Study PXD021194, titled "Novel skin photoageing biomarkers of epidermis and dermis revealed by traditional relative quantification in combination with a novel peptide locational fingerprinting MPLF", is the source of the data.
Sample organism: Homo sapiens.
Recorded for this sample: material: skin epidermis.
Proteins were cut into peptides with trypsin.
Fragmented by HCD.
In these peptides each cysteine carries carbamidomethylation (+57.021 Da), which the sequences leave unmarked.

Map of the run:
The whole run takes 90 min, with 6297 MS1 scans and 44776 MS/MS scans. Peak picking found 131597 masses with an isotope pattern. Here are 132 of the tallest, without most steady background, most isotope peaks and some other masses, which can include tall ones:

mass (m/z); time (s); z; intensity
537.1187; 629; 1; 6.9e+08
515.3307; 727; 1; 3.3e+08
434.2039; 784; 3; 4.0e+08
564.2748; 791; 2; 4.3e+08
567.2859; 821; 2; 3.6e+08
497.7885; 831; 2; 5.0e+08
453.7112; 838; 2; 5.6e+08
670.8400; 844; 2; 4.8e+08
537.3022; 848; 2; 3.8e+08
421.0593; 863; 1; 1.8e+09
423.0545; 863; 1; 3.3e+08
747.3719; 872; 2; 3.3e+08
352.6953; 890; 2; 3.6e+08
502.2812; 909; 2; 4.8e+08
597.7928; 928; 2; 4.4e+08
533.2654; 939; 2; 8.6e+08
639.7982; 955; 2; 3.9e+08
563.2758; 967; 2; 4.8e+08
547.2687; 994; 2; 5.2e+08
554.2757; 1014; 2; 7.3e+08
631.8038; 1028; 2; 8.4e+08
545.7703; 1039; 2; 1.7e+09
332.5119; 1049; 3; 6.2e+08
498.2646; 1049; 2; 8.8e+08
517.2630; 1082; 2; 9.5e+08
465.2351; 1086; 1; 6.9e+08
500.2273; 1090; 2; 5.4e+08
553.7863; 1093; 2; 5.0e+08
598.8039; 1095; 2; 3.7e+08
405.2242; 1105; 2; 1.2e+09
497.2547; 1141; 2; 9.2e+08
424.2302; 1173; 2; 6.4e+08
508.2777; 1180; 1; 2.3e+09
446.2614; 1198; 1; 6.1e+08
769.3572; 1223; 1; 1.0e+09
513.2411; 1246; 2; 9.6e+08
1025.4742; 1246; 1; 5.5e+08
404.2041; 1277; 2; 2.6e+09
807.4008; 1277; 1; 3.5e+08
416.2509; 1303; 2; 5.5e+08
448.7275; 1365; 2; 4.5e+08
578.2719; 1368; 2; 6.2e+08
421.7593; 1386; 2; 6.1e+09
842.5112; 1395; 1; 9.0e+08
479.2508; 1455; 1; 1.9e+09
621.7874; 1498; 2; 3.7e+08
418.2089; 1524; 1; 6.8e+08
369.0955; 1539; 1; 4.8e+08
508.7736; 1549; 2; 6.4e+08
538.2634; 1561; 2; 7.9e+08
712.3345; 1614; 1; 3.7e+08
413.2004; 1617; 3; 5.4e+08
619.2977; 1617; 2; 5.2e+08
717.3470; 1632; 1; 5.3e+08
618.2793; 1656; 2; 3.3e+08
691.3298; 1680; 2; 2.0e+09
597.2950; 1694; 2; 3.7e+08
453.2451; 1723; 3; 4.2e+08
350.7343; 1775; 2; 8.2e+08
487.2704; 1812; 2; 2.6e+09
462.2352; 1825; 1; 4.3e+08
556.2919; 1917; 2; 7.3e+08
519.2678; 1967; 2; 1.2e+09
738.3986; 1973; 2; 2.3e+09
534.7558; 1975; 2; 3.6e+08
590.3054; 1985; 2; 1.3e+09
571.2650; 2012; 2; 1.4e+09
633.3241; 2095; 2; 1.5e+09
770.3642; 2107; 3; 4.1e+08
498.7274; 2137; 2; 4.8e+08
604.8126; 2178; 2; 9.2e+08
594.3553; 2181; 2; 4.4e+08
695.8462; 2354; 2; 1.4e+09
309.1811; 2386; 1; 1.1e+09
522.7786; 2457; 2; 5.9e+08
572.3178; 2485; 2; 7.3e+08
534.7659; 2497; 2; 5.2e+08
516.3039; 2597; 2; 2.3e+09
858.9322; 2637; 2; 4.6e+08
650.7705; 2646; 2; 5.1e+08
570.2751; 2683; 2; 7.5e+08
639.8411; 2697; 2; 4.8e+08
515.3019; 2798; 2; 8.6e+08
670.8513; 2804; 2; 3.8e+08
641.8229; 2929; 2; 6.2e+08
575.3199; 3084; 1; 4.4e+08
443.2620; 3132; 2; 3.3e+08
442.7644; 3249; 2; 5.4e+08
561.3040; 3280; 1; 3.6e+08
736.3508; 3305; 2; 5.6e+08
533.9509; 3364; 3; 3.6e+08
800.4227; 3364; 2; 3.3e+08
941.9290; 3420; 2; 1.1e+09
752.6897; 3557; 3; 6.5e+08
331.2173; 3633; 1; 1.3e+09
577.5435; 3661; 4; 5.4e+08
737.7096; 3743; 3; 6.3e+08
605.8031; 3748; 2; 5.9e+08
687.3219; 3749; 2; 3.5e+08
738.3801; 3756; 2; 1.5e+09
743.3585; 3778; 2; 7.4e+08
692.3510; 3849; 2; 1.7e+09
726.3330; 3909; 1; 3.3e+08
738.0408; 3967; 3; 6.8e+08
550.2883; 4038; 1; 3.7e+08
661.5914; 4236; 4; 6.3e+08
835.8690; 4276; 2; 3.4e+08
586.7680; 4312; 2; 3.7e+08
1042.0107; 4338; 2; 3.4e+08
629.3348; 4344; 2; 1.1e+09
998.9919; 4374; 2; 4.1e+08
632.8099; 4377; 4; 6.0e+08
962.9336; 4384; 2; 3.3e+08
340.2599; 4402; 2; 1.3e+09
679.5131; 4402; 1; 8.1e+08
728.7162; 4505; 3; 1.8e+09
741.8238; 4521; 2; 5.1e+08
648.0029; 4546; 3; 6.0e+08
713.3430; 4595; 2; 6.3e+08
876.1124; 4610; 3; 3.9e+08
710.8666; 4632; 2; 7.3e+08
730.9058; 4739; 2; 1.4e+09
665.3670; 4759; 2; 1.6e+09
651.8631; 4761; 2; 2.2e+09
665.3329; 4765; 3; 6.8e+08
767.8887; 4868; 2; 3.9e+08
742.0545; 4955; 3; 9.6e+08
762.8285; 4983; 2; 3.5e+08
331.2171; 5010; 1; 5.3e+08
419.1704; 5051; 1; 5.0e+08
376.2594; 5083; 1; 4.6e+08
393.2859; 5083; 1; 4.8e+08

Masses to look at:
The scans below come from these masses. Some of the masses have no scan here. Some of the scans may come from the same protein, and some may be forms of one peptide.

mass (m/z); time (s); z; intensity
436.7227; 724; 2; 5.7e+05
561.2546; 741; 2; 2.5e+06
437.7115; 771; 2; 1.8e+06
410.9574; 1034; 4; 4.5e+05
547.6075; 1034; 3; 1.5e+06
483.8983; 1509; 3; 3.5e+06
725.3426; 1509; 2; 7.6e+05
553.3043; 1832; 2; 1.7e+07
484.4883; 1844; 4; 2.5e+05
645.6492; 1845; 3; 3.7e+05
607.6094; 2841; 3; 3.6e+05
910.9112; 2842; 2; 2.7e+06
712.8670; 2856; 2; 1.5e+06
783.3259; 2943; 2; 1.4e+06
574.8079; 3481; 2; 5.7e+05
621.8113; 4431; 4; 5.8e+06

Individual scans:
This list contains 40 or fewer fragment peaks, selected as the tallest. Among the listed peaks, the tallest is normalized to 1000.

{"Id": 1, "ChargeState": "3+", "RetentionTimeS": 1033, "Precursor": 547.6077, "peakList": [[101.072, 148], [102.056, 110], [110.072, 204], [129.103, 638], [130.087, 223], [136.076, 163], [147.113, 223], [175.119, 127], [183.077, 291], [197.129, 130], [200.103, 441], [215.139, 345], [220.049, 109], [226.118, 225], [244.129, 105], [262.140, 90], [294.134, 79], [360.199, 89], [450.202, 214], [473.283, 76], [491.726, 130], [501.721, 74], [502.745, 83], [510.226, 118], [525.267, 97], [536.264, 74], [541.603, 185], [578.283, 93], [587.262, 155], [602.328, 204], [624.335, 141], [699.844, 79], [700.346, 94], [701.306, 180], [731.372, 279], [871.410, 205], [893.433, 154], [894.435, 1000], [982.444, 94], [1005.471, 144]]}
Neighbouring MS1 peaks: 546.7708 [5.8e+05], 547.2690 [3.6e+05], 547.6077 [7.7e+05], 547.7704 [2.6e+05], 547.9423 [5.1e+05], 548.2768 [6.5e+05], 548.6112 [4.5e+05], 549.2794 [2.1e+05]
Leading candidate: ELDKGVQGLNHGMDK
Confidence: 99%
Other possibilities: nothing close
From: Suprabasin (SBSN, Q6UWP8)
Peaks accounted for: y1-H2O = 129.103, a2 = 215.139, y1-NH3 = 130.087, y1 = 147.113, y4 = 450.202, y8 = 871.410, H immonium = 110.072, prec-H2O^3+ = 541.603, y6 = 701.306, y5 = 587.262, Q immonium = 101.072, b6-H2O = 624.335, y9-NH3^2+ = 491.726, a1 = 102.056, y2-H2O = 244.129, b5-H2O = 525.267, y13^2+ isotope = 700.346, y9-NH3 = 982.444, y11^2+ = 578.283, y2 = 262.140, y5^2+ = 294.134, y13^2+ = 699.844
Probable second peptide in the scan: AQYEEIANR/2 at m/z 547.27, with y1 = 175.119, b2 = 200.103, y3 = 360.199, y4 = 473.283, y5 = 602.328, y6 = 731.372, y7 = 894.435

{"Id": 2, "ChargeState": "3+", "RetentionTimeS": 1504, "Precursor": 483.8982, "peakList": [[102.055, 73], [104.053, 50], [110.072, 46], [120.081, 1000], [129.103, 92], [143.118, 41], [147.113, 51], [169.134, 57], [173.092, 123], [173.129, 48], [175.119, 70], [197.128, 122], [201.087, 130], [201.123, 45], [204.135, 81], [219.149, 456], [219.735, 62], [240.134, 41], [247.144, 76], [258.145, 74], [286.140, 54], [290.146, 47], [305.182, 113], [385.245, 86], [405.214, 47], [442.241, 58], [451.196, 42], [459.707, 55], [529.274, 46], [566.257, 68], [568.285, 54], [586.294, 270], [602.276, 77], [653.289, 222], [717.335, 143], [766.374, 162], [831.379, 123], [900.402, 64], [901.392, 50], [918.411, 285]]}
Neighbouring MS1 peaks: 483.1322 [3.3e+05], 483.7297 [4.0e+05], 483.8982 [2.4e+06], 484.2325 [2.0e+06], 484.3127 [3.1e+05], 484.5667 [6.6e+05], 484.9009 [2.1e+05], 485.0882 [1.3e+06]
Leading candidate: VFN[+0.9840]GLSNMGSHTGK
Confidence: 95%
Other possibilities: nothing close
From: Suprabasin (SBSN, Q6UWP8)
Peaks accounted for: F immonium = 120.081, a2 = 219.149, y9 = 918.411, y6 = 586.294, y7 = 717.335, y8 = 831.379, y3 = 305.182, y1-H2O = 129.103, y2 = 204.135, y12^2+ = 602.276, b2 = 247.144, internal-GLS = 258.145, y9-H2O = 900.402, y4 = 442.241, y9^2+ = 459.707, internal-N[+0.9840]GL = 286.140, y6-H2O = 568.285, y1 = 147.113, M immonium = 104.053, y9-NH3 = 901.392, internal-LS-CO = 173.129, H immonium = 110.072, y5 = 529.274, internal-LS = 201.123, y9-NH3^2+ = 451.196, internal-GLS-H2O = 240.134

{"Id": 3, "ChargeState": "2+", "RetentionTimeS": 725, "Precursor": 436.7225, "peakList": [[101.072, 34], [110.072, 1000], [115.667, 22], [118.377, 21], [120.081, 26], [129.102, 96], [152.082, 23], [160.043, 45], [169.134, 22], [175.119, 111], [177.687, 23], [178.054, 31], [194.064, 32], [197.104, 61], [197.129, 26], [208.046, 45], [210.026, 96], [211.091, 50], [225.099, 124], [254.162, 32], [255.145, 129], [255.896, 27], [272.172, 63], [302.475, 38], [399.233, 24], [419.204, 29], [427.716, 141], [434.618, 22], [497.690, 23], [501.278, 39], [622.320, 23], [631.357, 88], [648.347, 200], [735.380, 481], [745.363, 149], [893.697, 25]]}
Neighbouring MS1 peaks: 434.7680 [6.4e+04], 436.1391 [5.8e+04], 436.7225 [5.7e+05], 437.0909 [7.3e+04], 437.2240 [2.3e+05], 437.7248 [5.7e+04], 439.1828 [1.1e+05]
Leading candidate: HSFTQPR
Confidence: 99%
Other possibilities: nothing close
From: Desmocollin-3 (DSC3, Q14574) (or a close relative)
Peaks accounted for: H immonium = 110.072, y6 = 735.380, y5 = 648.347, prec-H2O^2+ = 427.716, y2-NH3 = 255.145, b2 = 225.099, y1 = 175.119, y2 = 272.172, a2 = 197.104, y4 = 501.278, Q immonium = 101.072, y2-H2O = 254.162, F immonium = 120.081

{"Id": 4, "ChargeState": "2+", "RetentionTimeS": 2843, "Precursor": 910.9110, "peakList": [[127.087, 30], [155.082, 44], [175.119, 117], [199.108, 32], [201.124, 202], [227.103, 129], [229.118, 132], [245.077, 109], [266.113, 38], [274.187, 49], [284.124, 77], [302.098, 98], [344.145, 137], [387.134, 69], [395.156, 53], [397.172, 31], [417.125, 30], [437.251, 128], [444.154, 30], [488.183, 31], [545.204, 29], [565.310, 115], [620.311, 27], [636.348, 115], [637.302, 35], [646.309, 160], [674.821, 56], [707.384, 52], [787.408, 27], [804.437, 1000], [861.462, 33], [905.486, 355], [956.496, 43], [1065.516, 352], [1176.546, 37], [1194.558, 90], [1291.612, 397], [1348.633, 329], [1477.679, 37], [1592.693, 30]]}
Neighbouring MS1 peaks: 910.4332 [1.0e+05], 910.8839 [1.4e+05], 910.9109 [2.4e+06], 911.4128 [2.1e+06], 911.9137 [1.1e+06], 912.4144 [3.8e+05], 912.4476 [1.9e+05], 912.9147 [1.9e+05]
Leading candidate: DLDEGPECTPAAQYVR
Confidence: 99%
Other possibilities: nothing close
From: Desmocollin-3 (DSC3, Q14574)
Peaks accounted for: y7 = 804.437, y11 = 1291.612, y8 = 905.486, y9 = 1065.516, y12 = 1348.633, a2 = 201.124, y11^2+ = 646.309, b3 = 344.145, b2 = 229.118, internal-PE = 227.103, y3 = 437.251, y1 = 175.119, y4 = 565.310, y5 = 636.348, internal-DE = 245.077, internal-DEG = 302.098, y10 = 1194.558, internal-EGP = 284.124, internal-PEC = 387.134, y12^2+ = 674.821, y6 = 707.384, y2 = 274.187, internal-GP = 155.082, internal-EGP-H2O = 266.113, y10-H2O = 1176.546, y13 = 1477.679, y11-H2O^2+ = 637.302, internal-TP = 199.108, internal-PECT = 488.183, internal-GP-CO = 127.087, internal-GPEC = 444.154, y14 = 1592.693, y7-NH3 = 787.408

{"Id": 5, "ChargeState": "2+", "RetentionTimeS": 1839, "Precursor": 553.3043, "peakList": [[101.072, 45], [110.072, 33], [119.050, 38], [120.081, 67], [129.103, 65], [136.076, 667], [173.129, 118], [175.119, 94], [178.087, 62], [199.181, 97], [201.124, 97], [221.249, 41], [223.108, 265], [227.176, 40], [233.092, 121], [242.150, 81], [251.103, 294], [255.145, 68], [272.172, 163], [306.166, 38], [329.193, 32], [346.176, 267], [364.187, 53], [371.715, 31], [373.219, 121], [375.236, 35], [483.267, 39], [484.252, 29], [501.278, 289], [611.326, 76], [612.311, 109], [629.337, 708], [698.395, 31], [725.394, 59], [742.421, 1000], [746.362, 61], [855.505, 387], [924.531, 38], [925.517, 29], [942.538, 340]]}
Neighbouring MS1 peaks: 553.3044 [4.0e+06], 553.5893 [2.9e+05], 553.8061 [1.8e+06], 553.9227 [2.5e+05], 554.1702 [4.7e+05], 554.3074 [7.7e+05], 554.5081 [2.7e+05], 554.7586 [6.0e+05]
Leading candidate: YSILQQTPR
Confidence: 99%
Other possibilities: nothing close
From: Desmocollin-3 (DSC3, Q14574)
Peaks accounted for: y6 = 742.421, y5 = 629.337, Y immonium = 136.076, y7 = 855.505, y8 = 942.538, b2 = 251.103, y4 = 501.278, b3-H2O = 346.176, a2 = 223.108, y2 = 272.172, b2-H2O = 233.092, y3 = 373.219, internal-SI-CO = 173.129, y5-NH3 = 612.311, internal-IL-CO = 199.181, internal-SI = 201.124, y1 = 175.119, internal-LQ = 242.150, y5-H2O = 611.326, y2-NH3 = 255.145, y6-NH3 = 725.394, b3 = 364.187, Q immonium = 101.072, internal-IL = 227.176, y4-H2O = 483.267, y5-H2O^2+ = 306.166, y8-H2O = 924.531, y6^2+ = 371.715, y8-NH3 = 925.517, y4-NH3 = 484.252

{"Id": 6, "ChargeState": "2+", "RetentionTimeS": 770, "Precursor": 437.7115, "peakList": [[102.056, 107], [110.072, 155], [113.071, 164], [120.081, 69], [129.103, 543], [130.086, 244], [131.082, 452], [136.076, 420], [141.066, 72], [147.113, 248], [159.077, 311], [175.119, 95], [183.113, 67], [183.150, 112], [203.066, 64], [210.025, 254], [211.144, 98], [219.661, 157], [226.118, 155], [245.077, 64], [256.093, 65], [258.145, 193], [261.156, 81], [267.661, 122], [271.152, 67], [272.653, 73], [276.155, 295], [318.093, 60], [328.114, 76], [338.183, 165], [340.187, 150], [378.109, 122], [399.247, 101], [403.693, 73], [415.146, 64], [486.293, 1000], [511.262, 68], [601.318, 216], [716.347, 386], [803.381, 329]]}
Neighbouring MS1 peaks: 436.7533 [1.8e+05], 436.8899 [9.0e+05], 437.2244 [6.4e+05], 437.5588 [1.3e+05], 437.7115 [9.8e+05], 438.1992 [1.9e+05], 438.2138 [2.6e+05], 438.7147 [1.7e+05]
Leading candidate: ASDDPIEK
Confidence: 99%
Other possibilities: nothing close
From: Suprabasin (SBSN, Q6UWP8)
Peaks accounted for: y4 = 486.293, y1-H2O = 129.103, a2 = 131.082, y6 = 716.347, y7 = 803.381, b2 = 159.077, y2 = 276.155, y1 = 147.113, y1-NH3 = 130.086, y5 = 601.318, y2-H2O = 258.145, internal-PIE = 340.187, internal-PI-CO = 183.150, E immonium = 102.056, internal-PI = 211.144, internal-DDP = 328.114, b2-H2O = 141.066, b3-H2O = 256.093, internal-SD = 203.066, internal-SDDP = 415.146, internal-SDD = 318.093

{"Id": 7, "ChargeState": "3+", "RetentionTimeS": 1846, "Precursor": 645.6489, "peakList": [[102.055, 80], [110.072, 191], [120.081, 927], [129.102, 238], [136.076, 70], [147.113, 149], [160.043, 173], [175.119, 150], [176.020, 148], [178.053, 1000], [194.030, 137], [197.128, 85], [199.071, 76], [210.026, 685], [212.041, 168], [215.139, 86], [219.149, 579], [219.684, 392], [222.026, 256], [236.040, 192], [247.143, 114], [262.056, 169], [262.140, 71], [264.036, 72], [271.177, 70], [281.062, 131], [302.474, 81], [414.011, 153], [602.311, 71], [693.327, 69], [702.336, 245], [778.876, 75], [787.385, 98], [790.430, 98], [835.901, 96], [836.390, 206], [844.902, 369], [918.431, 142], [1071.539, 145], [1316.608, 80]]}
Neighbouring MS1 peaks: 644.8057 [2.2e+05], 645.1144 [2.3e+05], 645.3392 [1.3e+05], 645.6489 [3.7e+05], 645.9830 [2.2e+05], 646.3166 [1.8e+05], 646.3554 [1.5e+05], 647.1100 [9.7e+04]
Relative to scan 2, the neutral mass is about 485.25 Da heavier. Recurring here: that scan's b2 and y1. Moved by the same mass, divided by the ion's charge: scan 2's y3 to 790.430 (y7 here), y6 to 1071.539 (y10 here), y8 to 1316.608 (y12 here), y9^2+ to 702.336 (y13^2+ here), y12^2+ to 844.902 (y16^2+ here).
Leading candidate: VFN[+0.9840]GLSNMGSHTGKELDK
Confidence: 90%
Other possibilities: nothing close
From: Suprabasin (SBSN, Q6UWP8)
Peaks accounted for: F immonium = 120.081, a2 = 219.149, y16^2+ = 844.902, y13^2+ = 702.336, y1-H2O = 129.102, y16-NH3^2+ = 836.390, H immonium = 110.072, y1 = 147.113, y10 = 1071.539, y17^2+ = 918.431, b2 = 247.143, y7 = 790.430, y15^2+ = 787.385, y16-H2O^2+ = 835.901, E immonium = 102.055, y12 = 1316.608, y15-NH3^2+ = 778.876, y2 = 262.140, y13-H2O^2+ = 693.327

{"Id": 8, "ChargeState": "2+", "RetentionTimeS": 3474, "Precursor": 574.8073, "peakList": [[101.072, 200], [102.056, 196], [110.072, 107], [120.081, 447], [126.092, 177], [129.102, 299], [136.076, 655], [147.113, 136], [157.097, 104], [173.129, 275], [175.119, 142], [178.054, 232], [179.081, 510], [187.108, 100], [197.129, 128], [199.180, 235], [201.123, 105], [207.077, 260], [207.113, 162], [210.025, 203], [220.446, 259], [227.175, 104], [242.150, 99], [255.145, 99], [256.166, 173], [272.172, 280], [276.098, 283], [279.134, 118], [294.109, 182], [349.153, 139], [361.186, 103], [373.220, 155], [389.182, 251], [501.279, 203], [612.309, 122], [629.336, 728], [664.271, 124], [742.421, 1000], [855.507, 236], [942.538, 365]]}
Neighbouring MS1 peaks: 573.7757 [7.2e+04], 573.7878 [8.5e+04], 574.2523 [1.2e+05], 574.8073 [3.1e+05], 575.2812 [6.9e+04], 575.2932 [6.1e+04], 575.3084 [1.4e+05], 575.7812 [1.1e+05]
Compared with scan 5, the neutral mass is about 43.01 Da heavier. Shared peaks include that scan's y1, y2, y3, y4, y5, y6, y7 and y8. Shifted by that mass: that scan's b2 to 294.109.
Leading candidate: [+43.0058]-YSILQQTPR
Confidence: 85%
Other possibilities: nothing close
From: Desmocollin-3 (DSC3, Q14574)
Peaks accounted for: y6 = 742.421, y5 = 629.336, Y immonium = 136.076, a1 = 179.081, y8 = 942.538, b2-H2O = 276.098, y2 = 272.172, internal-SI-CO = 173.129, b1 = 207.077, b3-H2O = 389.182, y7 = 855.507, internal-IL-CO = 199.180, y4 = 501.279, Q immonium = 101.072, b2 = 294.109, y3 = 373.220, y1 = 175.119, y5-NH3 = 612.309, internal-SI = 201.123, internal-IL = 227.175, y2-NH3 = 255.145, internal-LQ = 242.150

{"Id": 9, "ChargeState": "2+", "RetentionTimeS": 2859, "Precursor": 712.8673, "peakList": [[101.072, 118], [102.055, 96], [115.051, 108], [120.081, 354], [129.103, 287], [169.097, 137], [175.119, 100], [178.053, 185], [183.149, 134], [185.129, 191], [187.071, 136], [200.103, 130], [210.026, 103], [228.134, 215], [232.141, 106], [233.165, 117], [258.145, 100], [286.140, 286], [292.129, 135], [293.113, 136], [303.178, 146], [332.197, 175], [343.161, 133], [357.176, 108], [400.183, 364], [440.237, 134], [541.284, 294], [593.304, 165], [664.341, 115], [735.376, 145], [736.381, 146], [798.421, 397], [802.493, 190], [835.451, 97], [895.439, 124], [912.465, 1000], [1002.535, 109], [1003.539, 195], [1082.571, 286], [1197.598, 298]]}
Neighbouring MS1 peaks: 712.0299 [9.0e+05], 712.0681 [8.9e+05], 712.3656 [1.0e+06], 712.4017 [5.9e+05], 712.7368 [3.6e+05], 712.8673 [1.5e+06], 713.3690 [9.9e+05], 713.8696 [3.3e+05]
Leading candidate: [+43.0058]-ALDGINSGITHAGR
Confidence: 90%
Other possibilities: nothing close
From: Suprabasin (SBSN, Q6UWP8)
Peaks accounted for: y9 = 912.465, y8 = 798.421, b4 = 400.183, y12 = 1197.598, y5 = 541.284, internal-LDG = 286.140, y11 = 1082.571, b2 = 228.134, y3 = 303.178, y4 = 440.237, b3 = 343.161, y9-NH3 = 895.439, b1 = 115.051, y2 = 232.141, internal-SGI = 258.145, y1 = 175.119

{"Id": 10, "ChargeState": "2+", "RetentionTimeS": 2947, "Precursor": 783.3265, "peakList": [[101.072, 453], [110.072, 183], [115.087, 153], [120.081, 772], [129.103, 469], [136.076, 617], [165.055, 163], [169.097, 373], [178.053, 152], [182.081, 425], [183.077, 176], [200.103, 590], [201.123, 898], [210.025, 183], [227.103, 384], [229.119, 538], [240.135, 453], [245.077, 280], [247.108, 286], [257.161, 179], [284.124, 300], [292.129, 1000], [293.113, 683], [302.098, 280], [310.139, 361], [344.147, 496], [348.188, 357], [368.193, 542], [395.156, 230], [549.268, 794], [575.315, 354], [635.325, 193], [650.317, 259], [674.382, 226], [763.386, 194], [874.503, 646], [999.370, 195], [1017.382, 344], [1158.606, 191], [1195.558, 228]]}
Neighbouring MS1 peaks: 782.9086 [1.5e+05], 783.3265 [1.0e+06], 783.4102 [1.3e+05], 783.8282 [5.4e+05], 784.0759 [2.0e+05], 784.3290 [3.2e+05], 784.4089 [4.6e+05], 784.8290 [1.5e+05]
Against scan 4, the neutral mass is about 255.17 Da lighter. The peaks in common include scan 4's b2 and b3. Moved by the same mass: scan 4's y3 to 182.081 (y1 here), y4 to 310.139 (y2 here), y7 to 549.268 (y5 here), y8 to 650.317 (y6 here).
Leading candidate: DLDEGPECTPAAQY
Confidence: 90%
Other possibilities: nothing close
From: Desmocollin-3 (DSC3, Q14574)
Peaks accounted for: y2-H2O = 292.129, a2 = 201.123, y5 = 549.268, y2-NH3 = 293.113, Y immonium = 136.076, internal-PAAQ = 368.193, b2 = 229.119, b3 = 344.147, internal-PAA = 240.135, Q immonium = 101.072, y1 = 182.081, y2 = 310.139, b9 = 1017.382, internal-EGP = 284.124, internal-DEG = 302.098, y6 = 650.317, b9-H2O = 999.370

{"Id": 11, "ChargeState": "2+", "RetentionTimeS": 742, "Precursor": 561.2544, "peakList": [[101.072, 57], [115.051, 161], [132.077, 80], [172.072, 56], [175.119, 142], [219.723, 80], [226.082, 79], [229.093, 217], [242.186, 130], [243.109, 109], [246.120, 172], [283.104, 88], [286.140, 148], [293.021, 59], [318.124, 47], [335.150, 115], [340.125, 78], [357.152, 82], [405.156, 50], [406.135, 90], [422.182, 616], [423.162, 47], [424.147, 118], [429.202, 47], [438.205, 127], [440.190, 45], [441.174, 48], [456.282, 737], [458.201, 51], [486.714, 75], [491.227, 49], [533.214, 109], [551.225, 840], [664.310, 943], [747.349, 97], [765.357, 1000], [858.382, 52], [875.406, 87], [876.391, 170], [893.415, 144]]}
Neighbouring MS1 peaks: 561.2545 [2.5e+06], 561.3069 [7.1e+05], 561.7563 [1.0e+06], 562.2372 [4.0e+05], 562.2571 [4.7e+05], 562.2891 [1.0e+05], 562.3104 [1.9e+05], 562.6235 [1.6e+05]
Leading candidate: GGNQTLESCR
Confidence: 99%
Other possibilities: nothing close
From: Desmocollin-3 (DSC3, Q14574)
Peaks accounted for: y6 = 765.357, y5 = 664.310, y4 = 551.225, y3 = 422.182, b3 = 229.093, y7-NH3 = 876.391, b2 = 115.051, y7 = 893.415, y1 = 175.119, y7-H2O^2+ = 438.205, y2 = 335.150, internal-NQ = 243.109, y4-H2O = 533.214, y6-H2O = 747.349, y7-H2O = 875.406, b4 = 357.152, b4-NH3 = 340.125, Q immonium = 101.072, internal-GN = 172.072, b5 = 458.201, y3-NH3 = 405.156, b5-NH3 = 441.174, y2-NH3 = 318.124, b5-H2O = 440.190

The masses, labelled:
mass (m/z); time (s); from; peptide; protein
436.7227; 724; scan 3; HSFTQPR; DSC3 (or a close relative)
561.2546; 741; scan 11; GGNQTLESCR; DSC3
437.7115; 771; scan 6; ASDDPIEK; SBSN
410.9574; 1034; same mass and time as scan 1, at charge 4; ELDKGVQGLNHGMDK; SBSN
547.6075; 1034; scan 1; ELDKGVQGLNHGMDK; SBSN
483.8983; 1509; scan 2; VFN[+0.9840]GLSNMGSHTGK; SBSN
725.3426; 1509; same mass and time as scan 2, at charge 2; VFN[+0.9840]GLSNMGSHTGK; SBSN
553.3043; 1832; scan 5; YSILQQTPR; DSC3
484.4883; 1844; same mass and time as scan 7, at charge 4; VFN[+0.9840]GLSNMGSHTGKELDK; SBSN
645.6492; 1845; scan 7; VFN[+0.9840]GLSNMGSHTGKELDK; SBSN
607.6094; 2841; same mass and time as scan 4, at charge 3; DLDEGPECTPAAQYVR; DSC3
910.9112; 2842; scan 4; DLDEGPECTPAAQYVR; DSC3
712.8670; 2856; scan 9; [+43.0058]-ALDGINSGITHAGR; SBSN
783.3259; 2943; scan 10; DLDEGPECTPAAQY; DSC3
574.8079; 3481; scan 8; [+43.0058]-YSILQQTPR; DSC3
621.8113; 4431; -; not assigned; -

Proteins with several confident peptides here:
- Scans 1, 2, 6, 7 and 9: 5 peptides of Suprabasin (SBSN, Q6UWP8). These scans cover residues 24-31, 50-63 and 68-96 of its 590 residues.
- Scans 3, 4, 5, 8, 10 and 11: 5 peptides of Desmocollin-3 (DSC3, Q14574). These scans cover residues 282-290, 464-479, 784-793 and 822-828 of its 896 residues. 1 of the peptides could also come from a close relative.